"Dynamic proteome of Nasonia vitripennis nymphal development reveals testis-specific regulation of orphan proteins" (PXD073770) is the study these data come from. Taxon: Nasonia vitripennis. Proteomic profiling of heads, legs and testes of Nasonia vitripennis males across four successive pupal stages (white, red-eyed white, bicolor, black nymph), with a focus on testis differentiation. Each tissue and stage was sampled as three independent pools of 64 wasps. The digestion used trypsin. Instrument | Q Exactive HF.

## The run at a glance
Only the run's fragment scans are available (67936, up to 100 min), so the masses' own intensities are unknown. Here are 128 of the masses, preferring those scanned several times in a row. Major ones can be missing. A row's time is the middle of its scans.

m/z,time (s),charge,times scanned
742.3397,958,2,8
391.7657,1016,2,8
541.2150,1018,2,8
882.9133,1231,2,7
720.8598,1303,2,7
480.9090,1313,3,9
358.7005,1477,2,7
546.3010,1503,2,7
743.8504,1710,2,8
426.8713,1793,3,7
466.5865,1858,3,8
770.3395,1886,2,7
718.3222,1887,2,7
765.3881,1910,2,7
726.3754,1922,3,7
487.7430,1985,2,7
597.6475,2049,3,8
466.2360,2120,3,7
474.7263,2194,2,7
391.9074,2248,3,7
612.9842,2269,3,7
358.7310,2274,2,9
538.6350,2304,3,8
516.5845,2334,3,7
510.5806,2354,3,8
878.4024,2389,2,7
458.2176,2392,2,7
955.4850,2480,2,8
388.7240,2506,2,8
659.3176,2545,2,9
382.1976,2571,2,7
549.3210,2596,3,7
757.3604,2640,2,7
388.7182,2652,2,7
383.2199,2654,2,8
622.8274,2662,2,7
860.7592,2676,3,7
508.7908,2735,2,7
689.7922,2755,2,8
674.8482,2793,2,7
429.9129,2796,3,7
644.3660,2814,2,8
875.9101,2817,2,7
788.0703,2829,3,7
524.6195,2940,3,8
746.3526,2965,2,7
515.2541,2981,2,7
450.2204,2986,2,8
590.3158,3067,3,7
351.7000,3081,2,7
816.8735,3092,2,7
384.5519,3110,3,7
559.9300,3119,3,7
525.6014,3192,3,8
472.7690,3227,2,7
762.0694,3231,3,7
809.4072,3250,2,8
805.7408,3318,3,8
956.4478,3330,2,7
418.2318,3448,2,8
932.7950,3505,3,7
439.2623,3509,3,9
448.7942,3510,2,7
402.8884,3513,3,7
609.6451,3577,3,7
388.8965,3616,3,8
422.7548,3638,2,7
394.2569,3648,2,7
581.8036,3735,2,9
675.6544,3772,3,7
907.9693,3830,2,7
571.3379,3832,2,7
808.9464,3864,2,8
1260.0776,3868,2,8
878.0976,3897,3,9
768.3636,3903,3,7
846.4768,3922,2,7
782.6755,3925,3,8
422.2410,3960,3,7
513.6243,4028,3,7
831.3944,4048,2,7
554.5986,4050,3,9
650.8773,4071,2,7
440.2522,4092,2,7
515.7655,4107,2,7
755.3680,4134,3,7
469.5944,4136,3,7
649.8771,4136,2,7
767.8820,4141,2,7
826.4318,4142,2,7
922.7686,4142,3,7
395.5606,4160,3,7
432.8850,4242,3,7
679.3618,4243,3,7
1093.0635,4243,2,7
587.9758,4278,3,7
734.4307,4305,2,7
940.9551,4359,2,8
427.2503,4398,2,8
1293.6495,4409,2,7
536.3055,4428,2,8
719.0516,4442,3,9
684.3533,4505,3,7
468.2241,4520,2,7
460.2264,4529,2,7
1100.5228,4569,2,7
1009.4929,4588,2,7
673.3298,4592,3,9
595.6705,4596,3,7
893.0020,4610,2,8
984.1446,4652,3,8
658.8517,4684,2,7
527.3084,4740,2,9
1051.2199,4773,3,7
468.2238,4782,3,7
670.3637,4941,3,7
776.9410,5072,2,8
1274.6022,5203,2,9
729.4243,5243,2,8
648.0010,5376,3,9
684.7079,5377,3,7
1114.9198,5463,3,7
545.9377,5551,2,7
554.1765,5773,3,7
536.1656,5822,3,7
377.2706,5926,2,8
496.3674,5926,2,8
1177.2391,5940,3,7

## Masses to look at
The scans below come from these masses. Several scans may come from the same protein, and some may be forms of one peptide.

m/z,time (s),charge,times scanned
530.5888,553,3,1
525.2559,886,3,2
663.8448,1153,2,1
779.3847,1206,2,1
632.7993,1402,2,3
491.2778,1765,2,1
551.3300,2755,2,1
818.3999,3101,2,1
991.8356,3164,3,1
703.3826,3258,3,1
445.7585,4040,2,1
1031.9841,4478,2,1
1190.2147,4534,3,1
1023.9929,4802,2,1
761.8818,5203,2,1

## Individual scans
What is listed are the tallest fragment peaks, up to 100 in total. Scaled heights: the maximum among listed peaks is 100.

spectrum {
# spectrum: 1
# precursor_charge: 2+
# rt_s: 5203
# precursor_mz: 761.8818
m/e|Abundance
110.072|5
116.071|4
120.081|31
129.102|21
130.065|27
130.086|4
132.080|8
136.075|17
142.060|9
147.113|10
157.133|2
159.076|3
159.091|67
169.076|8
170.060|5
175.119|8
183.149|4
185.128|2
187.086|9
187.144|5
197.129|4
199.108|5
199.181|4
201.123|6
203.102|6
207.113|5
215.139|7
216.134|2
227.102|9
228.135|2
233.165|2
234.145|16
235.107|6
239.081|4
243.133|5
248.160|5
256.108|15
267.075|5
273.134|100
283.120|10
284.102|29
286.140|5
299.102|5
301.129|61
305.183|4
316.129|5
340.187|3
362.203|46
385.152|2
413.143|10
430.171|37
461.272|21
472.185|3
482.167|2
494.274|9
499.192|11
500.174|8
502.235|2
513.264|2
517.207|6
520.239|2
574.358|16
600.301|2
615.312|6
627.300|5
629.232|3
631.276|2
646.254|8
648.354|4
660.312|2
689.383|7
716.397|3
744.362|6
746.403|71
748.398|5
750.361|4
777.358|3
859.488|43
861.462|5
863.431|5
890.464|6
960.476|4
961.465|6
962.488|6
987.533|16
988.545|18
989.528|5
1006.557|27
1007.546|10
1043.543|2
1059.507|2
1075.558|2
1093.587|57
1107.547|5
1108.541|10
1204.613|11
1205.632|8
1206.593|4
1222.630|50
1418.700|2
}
Assignments: 120.081 is imm(F), 129.102 is y1-18, 130.086 is y1-17, 147.113 is y1, 159.076 is internal-AS, 159.091 is imm(W), 207.113 is internal-SF-28, 216.134 is y2-18, 228.135 is internal-VGA, 234.145 is y2, 235.107 is internal-SF, 273.134 is a2, 283.120 is b2-18, 284.102 is b2-17, 286.140 is internal-IGD, 301.129 is b2, 305.183 is y3, 316.129 is internal-WE, 362.203 is y4, 413.143 is b3-17, 430.171 is b3, 461.272 is y5, 499.192 is b4-18, 500.174 is b4-17, 517.207 is b4, 574.358 is y6, 689.383 is y7, 746.403 is y8, 777.358 is b6, 859.488 is y9, 988.545 is y10-18, 989.528 is y10-17, 1006.557 is y10, 1093.587 is y11, 1204.613 is y12-18, 1222.630 is y12
What it could be:
* NWESFIGDIVGASK, 99%
Source protein: Exportin-1 (100113768, A0A7M7HDB8)

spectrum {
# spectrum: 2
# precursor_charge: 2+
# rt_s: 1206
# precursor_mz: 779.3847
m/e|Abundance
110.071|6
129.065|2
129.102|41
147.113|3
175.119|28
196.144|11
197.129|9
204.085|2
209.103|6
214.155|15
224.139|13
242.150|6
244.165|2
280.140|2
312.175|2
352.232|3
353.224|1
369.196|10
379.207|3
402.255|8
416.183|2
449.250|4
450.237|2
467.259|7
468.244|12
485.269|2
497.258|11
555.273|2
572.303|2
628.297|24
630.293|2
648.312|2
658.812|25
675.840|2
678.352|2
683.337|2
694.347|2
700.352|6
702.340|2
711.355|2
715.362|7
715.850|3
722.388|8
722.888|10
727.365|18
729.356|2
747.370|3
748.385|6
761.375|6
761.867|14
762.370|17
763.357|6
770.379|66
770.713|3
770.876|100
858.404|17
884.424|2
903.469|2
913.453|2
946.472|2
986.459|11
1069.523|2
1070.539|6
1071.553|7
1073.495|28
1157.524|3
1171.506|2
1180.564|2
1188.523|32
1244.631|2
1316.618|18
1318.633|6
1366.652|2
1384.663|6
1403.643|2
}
Assignments: 110.071 is imm(H), 175.119 is y1, 214.155 is a2, 224.139 is b2-18, 242.150 is b2, 312.175 is y2, 352.232 is b3-18, 369.196 is y3, 467.259 is b4-18, 468.244 is b4-17, 485.269 is b4, 497.258 is y4, 555.273 is b5-17, 572.303 is b5, 628.297 is y5, 658.812 is y11(2+), 683.337 is b6-17, 700.352 is b6, 715.362 is y12(2+), 727.365 is y6, 770.379 is prec-18(2+), 770.876 is prec-17(2+), 858.404 is y7, 913.453 is b8-17, 986.459 is y8, 1073.495 is y9, 1171.506 is y10-17, 1188.523 is y10, 1316.618 is y11
What it could be:
* QLKDSQMVMQGHR, 99%
Source protein: Translocon Sec61/SecY plug domain-containing protein (100114093, A0A7M7G0T8)

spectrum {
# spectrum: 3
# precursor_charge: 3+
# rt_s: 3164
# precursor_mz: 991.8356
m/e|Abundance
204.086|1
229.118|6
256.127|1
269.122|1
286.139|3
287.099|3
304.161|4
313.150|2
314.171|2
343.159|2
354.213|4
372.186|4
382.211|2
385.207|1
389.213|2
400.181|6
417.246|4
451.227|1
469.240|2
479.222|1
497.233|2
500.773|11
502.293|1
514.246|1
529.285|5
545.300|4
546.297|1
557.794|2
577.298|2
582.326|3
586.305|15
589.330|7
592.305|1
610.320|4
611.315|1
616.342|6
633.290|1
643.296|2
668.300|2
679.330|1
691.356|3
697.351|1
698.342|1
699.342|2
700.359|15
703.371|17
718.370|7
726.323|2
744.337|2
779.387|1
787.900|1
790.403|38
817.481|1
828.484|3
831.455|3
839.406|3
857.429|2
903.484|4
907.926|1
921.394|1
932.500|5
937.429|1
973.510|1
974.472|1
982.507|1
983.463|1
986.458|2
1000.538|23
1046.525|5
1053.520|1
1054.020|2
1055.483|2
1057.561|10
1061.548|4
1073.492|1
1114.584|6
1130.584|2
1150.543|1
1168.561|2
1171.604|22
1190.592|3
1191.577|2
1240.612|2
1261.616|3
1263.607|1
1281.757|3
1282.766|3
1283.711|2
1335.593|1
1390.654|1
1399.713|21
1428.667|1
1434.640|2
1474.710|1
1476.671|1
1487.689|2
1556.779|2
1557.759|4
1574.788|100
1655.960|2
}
Assignments: none made
What it could be: no peptide assigned

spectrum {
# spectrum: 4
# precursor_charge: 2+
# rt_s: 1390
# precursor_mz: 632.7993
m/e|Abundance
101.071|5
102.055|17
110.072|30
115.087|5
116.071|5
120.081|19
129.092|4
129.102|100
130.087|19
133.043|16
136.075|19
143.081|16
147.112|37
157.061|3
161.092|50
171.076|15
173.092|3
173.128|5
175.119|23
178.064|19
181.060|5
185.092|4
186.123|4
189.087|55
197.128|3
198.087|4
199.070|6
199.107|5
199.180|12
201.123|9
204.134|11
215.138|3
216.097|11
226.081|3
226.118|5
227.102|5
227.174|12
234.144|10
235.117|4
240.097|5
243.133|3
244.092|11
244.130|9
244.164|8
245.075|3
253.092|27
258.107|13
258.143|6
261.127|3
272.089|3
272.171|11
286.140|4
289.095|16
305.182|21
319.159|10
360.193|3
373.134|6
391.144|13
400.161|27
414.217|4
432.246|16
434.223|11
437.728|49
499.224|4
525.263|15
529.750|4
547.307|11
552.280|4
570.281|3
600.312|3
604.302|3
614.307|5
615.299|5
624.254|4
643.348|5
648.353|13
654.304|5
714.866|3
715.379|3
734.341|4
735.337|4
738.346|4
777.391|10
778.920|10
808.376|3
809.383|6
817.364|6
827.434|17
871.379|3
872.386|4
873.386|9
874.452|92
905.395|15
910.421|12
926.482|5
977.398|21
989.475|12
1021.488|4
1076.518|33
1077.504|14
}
Assignments: 102.055 is imm(E), 129.102 is y1-18, 130.087 is y1-17, 147.112 is y1, 161.092 is a2, 171.076 is b2-18, 189.087 is b2, 234.144 is y2, 258.107 is b3-18, 305.182 is y3, 373.134 is b4-18, 391.144 is b4, 434.223 is y4, 437.728 is y8(2+), 529.750 is y10-18(2+), 547.307 is y5, 648.353 is y6, 777.391 is y7, 874.452 is y8, 989.475 is y9
What it could be:
* TSSDPETLEASK, 99%
Source protein: Exportin-1 (100113768, A0A7M7HDB8)

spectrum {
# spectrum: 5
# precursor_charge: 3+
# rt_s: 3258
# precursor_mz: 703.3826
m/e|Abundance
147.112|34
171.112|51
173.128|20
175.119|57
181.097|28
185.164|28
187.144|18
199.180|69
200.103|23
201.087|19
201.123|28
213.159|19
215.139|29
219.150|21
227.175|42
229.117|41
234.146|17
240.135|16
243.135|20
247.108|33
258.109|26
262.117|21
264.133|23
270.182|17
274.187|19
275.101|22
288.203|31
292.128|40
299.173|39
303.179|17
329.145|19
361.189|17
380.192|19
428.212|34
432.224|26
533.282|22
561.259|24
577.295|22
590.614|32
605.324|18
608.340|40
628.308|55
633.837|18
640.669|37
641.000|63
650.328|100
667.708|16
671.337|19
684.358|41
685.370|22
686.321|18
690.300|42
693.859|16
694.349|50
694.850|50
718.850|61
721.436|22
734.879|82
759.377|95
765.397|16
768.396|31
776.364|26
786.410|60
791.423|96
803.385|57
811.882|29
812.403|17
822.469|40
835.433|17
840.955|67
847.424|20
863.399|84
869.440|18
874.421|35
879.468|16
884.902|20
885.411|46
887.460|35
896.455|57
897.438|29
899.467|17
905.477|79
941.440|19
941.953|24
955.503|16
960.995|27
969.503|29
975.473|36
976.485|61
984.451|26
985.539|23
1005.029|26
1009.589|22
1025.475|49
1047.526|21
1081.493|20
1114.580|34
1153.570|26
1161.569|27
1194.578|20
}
Assignments: 171.112 is b2, 175.119 is y1, 299.173 is b3, 329.145 is internal-AQE, 380.192 is y6(2+), 428.212 is b4, 533.282 is y4, 577.295 is y9(2+), 633.837 is y10(2+), 684.358 is y11(2+), 734.879 is y12(2+), 759.377 is y6, 791.423 is y13(2+), 840.955 is y14(2+), 905.477 is y15(2+), 960.995 is y16-17(2+), 969.503 is y16(2+), 1005.029 is y17(2+), 1025.475 is y8, 1153.570 is y9
What it could be:
* VAQEVLTTLKEHPEAWTR, 90%
Source protein: Exportin-1 (100113768, A0A7M7HDB8)
Looks chimeric with: VFNAIC(+57.02)SQVDVR (2+), giving 274.187 is y2, 361.189 is b3, 432.224 is b4, 863.399 is y7, 976.485 is y8, 1047.526 is y9, 1161.569 is y10

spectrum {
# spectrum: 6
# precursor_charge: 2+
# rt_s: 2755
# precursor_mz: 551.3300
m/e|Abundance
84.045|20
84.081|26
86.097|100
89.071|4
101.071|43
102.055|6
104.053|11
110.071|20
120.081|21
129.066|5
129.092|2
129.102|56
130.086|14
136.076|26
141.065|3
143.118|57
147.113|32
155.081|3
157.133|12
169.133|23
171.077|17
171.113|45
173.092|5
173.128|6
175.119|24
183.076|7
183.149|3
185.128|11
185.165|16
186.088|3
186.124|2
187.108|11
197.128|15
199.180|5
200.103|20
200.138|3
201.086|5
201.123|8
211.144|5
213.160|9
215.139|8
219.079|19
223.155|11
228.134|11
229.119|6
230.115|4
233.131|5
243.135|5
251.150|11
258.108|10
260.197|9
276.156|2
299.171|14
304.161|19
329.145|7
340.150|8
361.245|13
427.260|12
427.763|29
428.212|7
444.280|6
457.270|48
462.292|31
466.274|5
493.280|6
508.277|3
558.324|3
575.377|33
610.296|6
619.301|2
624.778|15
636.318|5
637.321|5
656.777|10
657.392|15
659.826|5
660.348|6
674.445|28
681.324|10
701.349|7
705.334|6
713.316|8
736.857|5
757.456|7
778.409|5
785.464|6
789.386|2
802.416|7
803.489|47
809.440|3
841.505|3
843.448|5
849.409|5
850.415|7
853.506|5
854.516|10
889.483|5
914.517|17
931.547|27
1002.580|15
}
Relative to scan 5, the neutral mass is about 1006.48 Da lighter. Recurring here: scan 5's b2, b3 and b4. Moved by the same mass, divided by the ion's charge: scan 5's y16(2+) to 466.274 (y8(2+) here).
Assignments: 84.045 is imm(E-18), 84.081 is imm(K-17), 86.097 is imm(L/I), 101.071 is imm(Q), 102.055 is imm(E), 129.102 is y1-18, 130.086 is y1-17, 143.118 is a2, 147.113 is y1, 171.113 is b2, 185.165 is internal-VL-28, 197.128 is internal-LT-18, 200.103 is internal-AQ, 201.123 is internal-EV-28, 213.160 is internal-VL, 215.139 is internal-LT, 229.119 is internal-EV, 230.115 is internal-QE-28, 258.108 is internal-QE, 260.197 is y2, 299.171 is b3, 329.145 is internal-AQE, 361.245 is y3, 428.212 is b4, 444.280 is y4-18, 457.270 is y8-18(2+), 462.292 is y4, 466.274 is y8(2+), 493.280 is y9-17(2+), 575.377 is y5, 674.445 is y6, 803.489 is y7, 914.517 is y8-17, 931.547 is y8, 1002.580 is y9
What it could be:
* VAQEVLTTLK, 99%
Source protein: Exportin-1 (100113768, A0A7M7HDB8)

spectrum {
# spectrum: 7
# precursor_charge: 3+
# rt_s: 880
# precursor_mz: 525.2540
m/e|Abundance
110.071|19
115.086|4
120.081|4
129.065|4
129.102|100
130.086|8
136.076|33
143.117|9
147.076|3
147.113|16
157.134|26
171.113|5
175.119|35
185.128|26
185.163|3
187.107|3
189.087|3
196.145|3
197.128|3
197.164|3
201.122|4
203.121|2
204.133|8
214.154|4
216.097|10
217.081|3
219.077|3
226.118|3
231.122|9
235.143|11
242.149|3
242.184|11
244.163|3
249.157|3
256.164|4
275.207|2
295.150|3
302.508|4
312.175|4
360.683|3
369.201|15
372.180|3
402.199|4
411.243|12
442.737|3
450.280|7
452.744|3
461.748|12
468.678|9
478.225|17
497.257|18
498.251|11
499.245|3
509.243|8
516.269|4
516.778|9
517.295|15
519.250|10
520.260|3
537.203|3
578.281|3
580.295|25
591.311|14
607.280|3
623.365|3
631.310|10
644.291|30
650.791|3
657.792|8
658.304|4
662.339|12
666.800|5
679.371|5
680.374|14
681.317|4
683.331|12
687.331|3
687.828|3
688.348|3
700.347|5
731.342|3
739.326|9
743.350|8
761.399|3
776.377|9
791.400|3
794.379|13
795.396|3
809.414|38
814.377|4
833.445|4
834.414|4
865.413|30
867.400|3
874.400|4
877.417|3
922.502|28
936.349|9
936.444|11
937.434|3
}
Compared with scan 2, the neutral mass is about 15.99 Da heavier. The peaks in common include scan 2's b2, y1, y2, y3 and y4. Shifted by that mass, divided by the ion's charge: scan 2's y5 to 644.291, y6 to 743.350, y7 to 874.400, y11(2+) to 666.800.
Assignments: 110.071 is imm(H), 175.119 is y1, 214.154 is a2, 242.149 is b2, 295.150 is y2-17, 312.175 is y2, 369.201 is y3, 372.180 is y6(2+), 497.257 is y4, 519.250 is prec-18(3+), 580.295 is y5-64, 644.291 is y5, 658.304 is y11-17(2+), 666.800 is y11(2+), 683.331 is b6-17, 743.350 is y6, 814.377 is b7-17, 874.400 is y7
What it could be:
* QLKDSQMVM(+15.99)QGHR, 90%
Source protein: Translocon Sec61/SecY plug domain-containing protein (100114093, A0A7M7G0T8)

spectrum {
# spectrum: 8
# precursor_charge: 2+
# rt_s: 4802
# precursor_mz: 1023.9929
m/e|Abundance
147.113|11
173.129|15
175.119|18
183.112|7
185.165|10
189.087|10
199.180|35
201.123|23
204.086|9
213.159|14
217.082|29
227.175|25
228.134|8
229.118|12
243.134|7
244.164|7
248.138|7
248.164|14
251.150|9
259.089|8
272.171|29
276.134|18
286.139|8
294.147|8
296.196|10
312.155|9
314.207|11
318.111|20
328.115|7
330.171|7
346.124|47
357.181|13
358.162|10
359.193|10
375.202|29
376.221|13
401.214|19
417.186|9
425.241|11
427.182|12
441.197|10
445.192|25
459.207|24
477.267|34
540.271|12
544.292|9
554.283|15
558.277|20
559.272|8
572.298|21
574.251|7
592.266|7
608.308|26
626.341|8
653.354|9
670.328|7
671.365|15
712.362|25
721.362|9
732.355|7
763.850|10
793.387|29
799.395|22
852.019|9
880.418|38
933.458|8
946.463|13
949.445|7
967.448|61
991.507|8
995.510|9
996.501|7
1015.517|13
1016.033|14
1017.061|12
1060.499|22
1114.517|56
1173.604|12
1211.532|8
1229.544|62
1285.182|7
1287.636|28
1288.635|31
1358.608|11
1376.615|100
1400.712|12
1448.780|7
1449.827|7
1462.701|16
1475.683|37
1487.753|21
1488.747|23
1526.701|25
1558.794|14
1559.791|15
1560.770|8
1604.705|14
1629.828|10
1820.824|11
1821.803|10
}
Assignments: 147.113 is y1, 173.129 is internal-LS-28, 183.112 is internal-LS-18, 189.087 is internal-SE-28, 199.180 is a2, 201.123 is internal-LS, 217.082 is internal-SE, 227.175 is b2, 229.118 is internal-EV, 248.164 is y2, 296.196 is b3-18, 314.207 is b3, 328.115 is internal-SEE-18, 346.124 is internal-SEE, 358.162 is internal-EEV, 359.193 is y3-17, 376.221 is y3, 425.241 is b4-18, 445.192 is internal-SEEV, 459.207 is internal-LSEE, 477.267 is y4, 554.283 is b5-18, 572.298 is b5, 608.308 is y5, 653.354 is b6-18, 671.365 is b6, 793.387 is y7, 880.418 is y8, 933.458 is b8, 949.445 is y9-18, 967.448 is y9, 1114.517 is y10, 1211.532 is y11-18, 1229.544 is y11, 1358.608 is y12-18, 1376.615 is y12, 1475.683 is y13, 1604.705 is y14, 1820.824 is y16
What it could be:
* LLSEEVFDFSSGQMTQTK, 99%
Source protein: Exportin-1 (100113768, A0A7M7HDB8)

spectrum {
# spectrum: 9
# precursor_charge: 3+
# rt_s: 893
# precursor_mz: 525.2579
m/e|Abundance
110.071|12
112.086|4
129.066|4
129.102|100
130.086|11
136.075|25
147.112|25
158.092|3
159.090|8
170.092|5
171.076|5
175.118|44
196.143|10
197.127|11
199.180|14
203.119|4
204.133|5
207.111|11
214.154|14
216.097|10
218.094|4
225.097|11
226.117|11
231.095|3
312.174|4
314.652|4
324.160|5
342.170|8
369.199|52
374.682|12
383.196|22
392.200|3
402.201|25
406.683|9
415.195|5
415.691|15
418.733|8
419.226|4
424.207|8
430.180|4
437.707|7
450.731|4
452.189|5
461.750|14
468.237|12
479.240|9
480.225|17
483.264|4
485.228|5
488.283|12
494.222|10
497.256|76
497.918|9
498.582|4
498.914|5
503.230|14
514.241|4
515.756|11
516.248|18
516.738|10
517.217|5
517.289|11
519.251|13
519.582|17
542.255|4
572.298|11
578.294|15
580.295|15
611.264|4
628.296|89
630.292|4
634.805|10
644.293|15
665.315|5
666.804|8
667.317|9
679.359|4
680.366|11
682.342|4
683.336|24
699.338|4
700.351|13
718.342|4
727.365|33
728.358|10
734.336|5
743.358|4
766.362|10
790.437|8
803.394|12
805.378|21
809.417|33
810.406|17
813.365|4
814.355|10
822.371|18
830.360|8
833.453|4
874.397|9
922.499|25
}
The same precursor as scan 7 and at about the same time. A modification may sit on another residue here, which would move the fragments between the two sites. Recurring here: scan 7's y1, y2, y3, y4, y7 and y11(2+).
Assignments: 110.071 is imm(H), 112.086 is imm(R-17), 158.092 is y1-17, 175.118 is y1, 214.154 is a2, 312.174 is y2, 314.652 is y5(2+), 342.170 is b6-17(2+), 369.199 is y3, 415.195 is b7-18(2+), 415.691 is b7-17(2+), 424.207 is b7(2+), 437.707 is y7(2+), 468.237 is b4-17, 480.225 is y4-17, 497.256 is y4, 519.251 is prec-18(3+), 519.582 is prec-17(3+), 572.298 is b5, 611.264 is y5-17, 628.296 is y5, 634.805 is y11-64(2+), 666.804 is y11(2+), 682.342 is b6-18, 683.336 is b6-17, 700.351 is b6, 727.365 is y6, 810.406 is y7-64, 830.360 is b7-17, 874.397 is y7
What it could be:
* QLKDSQM(+15.99)VMQGHR, 99%
Source protein: Translocon Sec61/SecY plug domain-containing protein (100114093, A0A7M7G0T8)

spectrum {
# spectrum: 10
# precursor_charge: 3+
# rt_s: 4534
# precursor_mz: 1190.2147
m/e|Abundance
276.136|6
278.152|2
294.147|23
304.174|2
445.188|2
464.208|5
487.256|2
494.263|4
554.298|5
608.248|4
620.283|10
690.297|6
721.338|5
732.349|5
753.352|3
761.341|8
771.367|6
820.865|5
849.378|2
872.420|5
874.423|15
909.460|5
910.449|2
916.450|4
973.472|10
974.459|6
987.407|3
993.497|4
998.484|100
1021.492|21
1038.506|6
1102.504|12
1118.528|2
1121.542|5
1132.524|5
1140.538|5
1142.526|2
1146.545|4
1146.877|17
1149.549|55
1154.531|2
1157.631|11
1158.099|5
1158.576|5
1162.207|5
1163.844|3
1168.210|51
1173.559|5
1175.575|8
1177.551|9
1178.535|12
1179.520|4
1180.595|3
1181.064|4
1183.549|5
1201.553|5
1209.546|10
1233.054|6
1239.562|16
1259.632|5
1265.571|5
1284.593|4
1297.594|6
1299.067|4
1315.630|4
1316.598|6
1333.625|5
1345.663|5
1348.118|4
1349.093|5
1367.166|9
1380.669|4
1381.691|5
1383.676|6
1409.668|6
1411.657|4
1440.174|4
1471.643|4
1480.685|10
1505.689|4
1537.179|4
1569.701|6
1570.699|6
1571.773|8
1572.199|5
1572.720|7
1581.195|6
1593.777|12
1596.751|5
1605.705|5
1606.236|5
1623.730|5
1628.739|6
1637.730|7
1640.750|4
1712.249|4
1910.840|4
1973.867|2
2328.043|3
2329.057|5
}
Assignments: none made
What it could be: no peptide assigned

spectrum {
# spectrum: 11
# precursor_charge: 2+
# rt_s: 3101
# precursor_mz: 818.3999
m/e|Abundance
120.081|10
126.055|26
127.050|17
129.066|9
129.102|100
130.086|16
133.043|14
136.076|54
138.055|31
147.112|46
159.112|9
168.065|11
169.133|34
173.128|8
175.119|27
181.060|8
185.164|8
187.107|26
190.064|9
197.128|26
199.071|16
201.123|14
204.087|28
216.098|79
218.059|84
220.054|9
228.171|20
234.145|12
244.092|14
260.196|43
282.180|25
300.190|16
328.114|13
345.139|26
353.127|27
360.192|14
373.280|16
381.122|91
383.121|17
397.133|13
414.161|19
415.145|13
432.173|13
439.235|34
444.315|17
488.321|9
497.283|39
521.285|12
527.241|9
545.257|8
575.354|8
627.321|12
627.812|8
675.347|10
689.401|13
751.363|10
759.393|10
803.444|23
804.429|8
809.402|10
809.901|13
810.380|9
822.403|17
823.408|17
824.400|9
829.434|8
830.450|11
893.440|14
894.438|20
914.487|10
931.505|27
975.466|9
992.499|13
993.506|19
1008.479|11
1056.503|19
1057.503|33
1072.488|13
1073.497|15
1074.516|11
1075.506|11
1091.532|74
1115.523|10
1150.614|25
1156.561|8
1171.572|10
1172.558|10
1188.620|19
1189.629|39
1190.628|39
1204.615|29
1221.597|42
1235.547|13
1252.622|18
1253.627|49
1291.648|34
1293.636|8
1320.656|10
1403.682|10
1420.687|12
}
Assignments: 129.102 is y1-18, 130.086 is y1-17, 133.043 is imm(C(cam)), 147.112 is y1, 199.071 is b2-17, 216.098 is b2, 260.196 is y2, 328.114 is b3-17, 345.139 is b3, 373.280 is y3, 414.161 is b4-18, 415.145 is b4-17, 432.173 is b4, 444.315 is y4, 527.241 is b5-18, 545.257 is b5, 575.354 is y5, 689.401 is y6, 803.444 is y7, 931.505 is y8, 1091.532 is y9, 1204.615 is y10, 1291.648 is y11, 1420.687 is y12
What it could be:
* TNESLC(+57.02)QNNMAILK, 90%
Source protein: Exportin-1 (100113768, A0A7M7HDB8)
Looks chimeric with: C(+57.02)GYPVYAAEQM(+15.99)ISK (2+), giving 218.059 is b2, 234.145 is y2, 381.122 is b3, 751.363 is y6, 822.403 is y7, 893.440 is y8, 1056.503 is y9, 1252.622 is y11

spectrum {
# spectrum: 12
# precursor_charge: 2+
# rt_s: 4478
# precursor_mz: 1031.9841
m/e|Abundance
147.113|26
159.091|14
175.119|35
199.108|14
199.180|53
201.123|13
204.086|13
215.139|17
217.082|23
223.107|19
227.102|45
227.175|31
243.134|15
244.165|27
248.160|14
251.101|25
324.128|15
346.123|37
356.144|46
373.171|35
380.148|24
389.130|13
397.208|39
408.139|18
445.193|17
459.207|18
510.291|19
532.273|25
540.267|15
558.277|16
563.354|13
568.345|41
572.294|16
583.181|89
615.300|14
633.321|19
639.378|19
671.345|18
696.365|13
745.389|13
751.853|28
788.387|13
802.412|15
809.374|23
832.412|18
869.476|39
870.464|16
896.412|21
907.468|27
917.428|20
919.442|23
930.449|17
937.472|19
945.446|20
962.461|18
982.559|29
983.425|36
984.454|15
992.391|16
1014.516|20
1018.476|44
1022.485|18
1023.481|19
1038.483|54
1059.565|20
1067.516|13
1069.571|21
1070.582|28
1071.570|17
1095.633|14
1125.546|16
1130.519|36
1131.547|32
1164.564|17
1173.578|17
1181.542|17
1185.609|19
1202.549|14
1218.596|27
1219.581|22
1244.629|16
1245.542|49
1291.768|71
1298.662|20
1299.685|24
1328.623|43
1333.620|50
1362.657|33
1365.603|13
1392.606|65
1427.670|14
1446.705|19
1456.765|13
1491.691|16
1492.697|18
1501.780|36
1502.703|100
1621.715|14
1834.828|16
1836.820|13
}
Against scan 8, this peptide measures about 15.98 Da heavier. Shared peaks include scan 8's b2, b5, y1 and y2. Moved by the same mass: scan 8's y7 to 809.374, y8 to 896.412, y10 to 1130.519, y11 to 1245.542, y12 to 1392.606.
Assignments: 147.113 is y1, 199.180 is a2, 227.175 is b2, 248.160 is y2, 572.294 is b5, 745.389 is y7-64, 809.374 is y7, 832.412 is y8-64, 896.412 is y8, 1023.481 is prec-17(2+), 1130.519 is y10, 1181.542 is y11-64, 1245.542 is y11, 1392.606 is y12, 1491.691 is y13, 1492.697 is y13 isotope, 1836.820 is y16
What it could be:
* LLSEEVFDFSSGQM(+15.99)TQTK, 99%
Source protein: Exportin-1 (100113768, A0A7M7HDB8)

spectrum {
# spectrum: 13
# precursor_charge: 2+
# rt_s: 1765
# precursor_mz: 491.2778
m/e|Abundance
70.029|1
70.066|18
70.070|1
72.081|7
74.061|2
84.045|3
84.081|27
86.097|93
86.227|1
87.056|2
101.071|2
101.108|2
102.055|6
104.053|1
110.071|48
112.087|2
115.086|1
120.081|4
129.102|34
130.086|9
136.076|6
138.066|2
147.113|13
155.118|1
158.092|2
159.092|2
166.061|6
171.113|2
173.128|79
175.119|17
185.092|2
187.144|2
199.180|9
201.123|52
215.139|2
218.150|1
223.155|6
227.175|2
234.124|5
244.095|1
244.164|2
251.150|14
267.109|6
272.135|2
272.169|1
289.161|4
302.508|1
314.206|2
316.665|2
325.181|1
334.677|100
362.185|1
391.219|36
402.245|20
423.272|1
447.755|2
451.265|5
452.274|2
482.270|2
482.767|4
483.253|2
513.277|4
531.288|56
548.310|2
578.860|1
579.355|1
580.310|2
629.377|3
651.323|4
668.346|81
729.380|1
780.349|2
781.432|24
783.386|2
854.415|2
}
Assignments: 84.045 is imm(E-18), 86.097 is imm(L/I), 87.056 is imm(N), 102.055 is imm(E), 110.071 is imm(H), 112.087 is imm(R-17), 158.092 is y1-17, 173.128 is a2, 175.119 is y1, 199.180 is internal-LI-28, 201.123 is b2, 223.155 is internal-IH-28, 227.175 is internal-LI, 251.150 is internal-IH, 267.109 is internal-HE, 272.135 is y2-17, 289.161 is y2, 314.206 is b3, 334.677 is y5(2+), 391.219 is y6(2+), 402.245 is y3, 423.272 is a4, 451.265 is b4, 482.270 is prec-18(2+), 482.767 is prec-17(2+), 513.277 is y4-18, 531.288 is y4, 580.310 is b5, 651.323 is y5-17, 668.346 is y5, 781.432 is y6
What it could be:
* SLIHELNR, 99%
Source protein: Translocon Sec61/SecY plug domain-containing protein (100114093, A0A7M7G0T8)

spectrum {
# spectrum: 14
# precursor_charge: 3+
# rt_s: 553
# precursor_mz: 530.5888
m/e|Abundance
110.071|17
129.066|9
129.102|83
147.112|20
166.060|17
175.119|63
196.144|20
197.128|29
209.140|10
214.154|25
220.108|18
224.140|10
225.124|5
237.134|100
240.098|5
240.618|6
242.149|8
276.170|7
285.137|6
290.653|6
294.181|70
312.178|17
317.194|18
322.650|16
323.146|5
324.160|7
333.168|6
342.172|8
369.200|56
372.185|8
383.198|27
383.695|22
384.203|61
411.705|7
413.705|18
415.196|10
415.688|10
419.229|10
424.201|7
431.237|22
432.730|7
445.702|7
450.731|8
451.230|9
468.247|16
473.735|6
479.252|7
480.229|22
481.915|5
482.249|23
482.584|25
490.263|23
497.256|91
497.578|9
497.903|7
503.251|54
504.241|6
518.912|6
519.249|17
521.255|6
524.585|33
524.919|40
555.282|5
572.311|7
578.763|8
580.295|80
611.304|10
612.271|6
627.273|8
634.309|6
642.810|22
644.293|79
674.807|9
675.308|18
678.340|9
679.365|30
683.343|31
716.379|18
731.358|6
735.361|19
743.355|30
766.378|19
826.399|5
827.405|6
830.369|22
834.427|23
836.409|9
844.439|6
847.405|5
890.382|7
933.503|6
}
Relative to scan 9, the neutral mass is about 15.99 Da heavier. Shared peaks include that scan's b5, b7(2+), y1, y2, y3 and y4. Moved by the same mass, divided by the ion's charge: scan 9's y5 to 644.293, y5(2+) to 322.650, y6 to 743.355, y7(2+) to 445.702, y11(2+) to 674.807.
Assignments: 110.071 is imm(H), 175.119 is y1, 214.154 is a2, 224.140 is b2-18, 225.124 is b2-17, 240.618 is y4-17(2+), 242.149 is b2, 290.653 is y5-64(2+), 312.178 is y2, 322.650 is y5(2+), 323.146 is internal-QGH, 342.172 is b6-17(2+), 369.200 is y3, 372.185 is y6(2+), 413.705 is y7-64(2+), 415.196 is b7-18(2+), 415.688 is b7-17(2+), 424.201 is b7(2+), 445.702 is y7(2+), 468.247 is b4-17, 473.735 is b8(2+), 480.229 is y4-17, 497.256 is y4, 524.585 is prec-18(3+), 524.919 is prec-17(3+), 555.282 is b5-17, 572.311 is b5, 580.295 is y5-64, 627.273 is y5-17, 642.810 is y11-64(2+), 644.293 is y5, 674.807 is y11(2+), 679.365 is y6-64, 683.343 is b6-17, 731.358 is y12(2+), 743.355 is y6, 826.399 is y7-64, 830.369 is b7-17, 847.405 is b7
What it could be:
* QLKDSQM(+15.99)VM(+15.99)QGHR, 99%
Source protein: Translocon Sec61/SecY plug domain-containing protein (100114093, A0A7M7G0T8)
Looks chimeric with: QLEKEQTGSTGASGAK (3+), giving 147.112 is y1, 490.263 is y6, 678.340 is y8, 735.361 is y9, 836.409 is y10

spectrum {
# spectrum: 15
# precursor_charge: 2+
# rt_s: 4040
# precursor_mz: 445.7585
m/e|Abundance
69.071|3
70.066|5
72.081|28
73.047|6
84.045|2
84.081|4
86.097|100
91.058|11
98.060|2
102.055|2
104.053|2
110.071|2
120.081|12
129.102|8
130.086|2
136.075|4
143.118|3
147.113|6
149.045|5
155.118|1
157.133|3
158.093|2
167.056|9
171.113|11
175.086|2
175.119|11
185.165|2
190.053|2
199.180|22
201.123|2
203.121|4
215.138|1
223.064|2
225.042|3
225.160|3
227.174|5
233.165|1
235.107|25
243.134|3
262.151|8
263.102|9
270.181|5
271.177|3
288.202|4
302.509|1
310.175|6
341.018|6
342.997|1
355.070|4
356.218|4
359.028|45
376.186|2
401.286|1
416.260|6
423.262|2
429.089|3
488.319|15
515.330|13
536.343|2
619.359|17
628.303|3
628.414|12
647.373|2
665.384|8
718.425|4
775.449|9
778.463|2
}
Assignments: 72.081 is imm(V), 84.045 is imm(Q-17), 86.097 is imm(L/I), 120.081 is imm(F), 158.093 is y1-17, 175.119 is y1, 235.107 is a2, 263.102 is b2, 271.177 is y2-17, 288.202 is y2, 376.186 is b3, 416.260 is y3, 515.330 is y4, 628.414 is y5
What it could be:
* DFLVQIR, 60%
Source protein: Exportin-1 (100113768, A0A7M7HDB8), if the peptide is right

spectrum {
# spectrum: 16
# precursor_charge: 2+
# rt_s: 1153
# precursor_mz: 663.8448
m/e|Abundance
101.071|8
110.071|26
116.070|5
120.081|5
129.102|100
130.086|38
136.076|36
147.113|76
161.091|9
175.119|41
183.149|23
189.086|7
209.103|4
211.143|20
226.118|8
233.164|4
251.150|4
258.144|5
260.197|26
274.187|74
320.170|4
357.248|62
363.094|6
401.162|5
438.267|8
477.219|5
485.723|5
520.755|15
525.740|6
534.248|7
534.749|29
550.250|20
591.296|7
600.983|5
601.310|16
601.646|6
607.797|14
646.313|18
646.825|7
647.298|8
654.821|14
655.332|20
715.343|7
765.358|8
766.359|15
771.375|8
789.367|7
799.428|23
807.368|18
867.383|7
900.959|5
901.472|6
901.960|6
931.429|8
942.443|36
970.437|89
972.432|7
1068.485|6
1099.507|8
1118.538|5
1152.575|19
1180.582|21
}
Assignments: 101.071 is imm(Q), 129.102 is y1-18, 130.086 is y1-17, 136.076 is imm(Y), 147.113 is y1, 260.197 is y2, 320.170 is b2, 357.248 is y3, 485.723 is b8(2+), 525.740 is b9-17(2+), 534.248 is b9(2+), 655.332 is prec-17(2+), 789.367 is b7-18, 807.368 is b7, 942.443 is a8, 970.437 is b8, 1152.575 is a10, 1180.582 is b10
What it could be:
* YRGQQSSYPIK, 80%
Source protein: Translocon Sec61/SecY plug domain-containing protein (100114093, A0A7M7G0T8), if the peptide is right

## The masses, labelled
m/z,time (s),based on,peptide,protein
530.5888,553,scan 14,QLKDSQM(+15.99)VM(+15.99)QGHR,Translocon Sec61/SecY plug domain-containing protein (A0A7M7G0T8)
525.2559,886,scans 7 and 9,QLKDSQM(+15.99)VMQGHR,Translocon Sec61/SecY plug domain-containing protein (A0A7M7G0T8)
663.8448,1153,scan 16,YRGQQSSYPIK (uncertain),"Translocon Sec61/SecY plug domain-containing protein (A0A7M7G0T8), if the peptide is right"
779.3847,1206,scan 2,QLKDSQMVMQGHR,Translocon Sec61/SecY plug domain-containing protein (A0A7M7G0T8)
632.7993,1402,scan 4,TSSDPETLEASK,Exportin-1 (A0A7M7HDB8)
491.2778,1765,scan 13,SLIHELNR,Translocon Sec61/SecY plug domain-containing protein (A0A7M7G0T8)
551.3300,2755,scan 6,VAQEVLTTLK,Exportin-1 (A0A7M7HDB8)
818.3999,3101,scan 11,TNESLC(+57.02)QNNMAILK,Exportin-1 (A0A7M7HDB8)
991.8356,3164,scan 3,unknown,-
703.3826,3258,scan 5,VAQEVLTTLKEHPEAWTR,Exportin-1 (A0A7M7HDB8)
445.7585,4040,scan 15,DFLVQIR (uncertain),"Exportin-1 (A0A7M7HDB8), if the peptide is right"
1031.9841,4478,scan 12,LLSEEVFDFSSGQM(+15.99)TQTK,Exportin-1 (A0A7M7HDB8)
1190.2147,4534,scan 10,unknown,-
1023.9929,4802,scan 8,LLSEEVFDFSSGQMTQTK,Exportin-1 (A0A7M7HDB8)
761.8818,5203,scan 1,NWESFIGDIVGASK,Exportin-1 (A0A7M7HDB8)

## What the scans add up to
- Scans 1, 4, 5, 6, 8, 11 and 12: 6 peptides of Exportin-1 (100113768, A0A7M7HDB8). These scans cover residues 40-57, 108-119 and 140-185 of its 1060 residues. Scan 15 may belong here too.
- Scans 2, 7, 9, 13 and 14: 2 peptides of Translocon Sec61/SecY plug domain-containing protein (100114093, A0A7M7G0T8). These scans cover residues 393-405 and 408-415 of its 476 residues. Scan 16 may belong here too.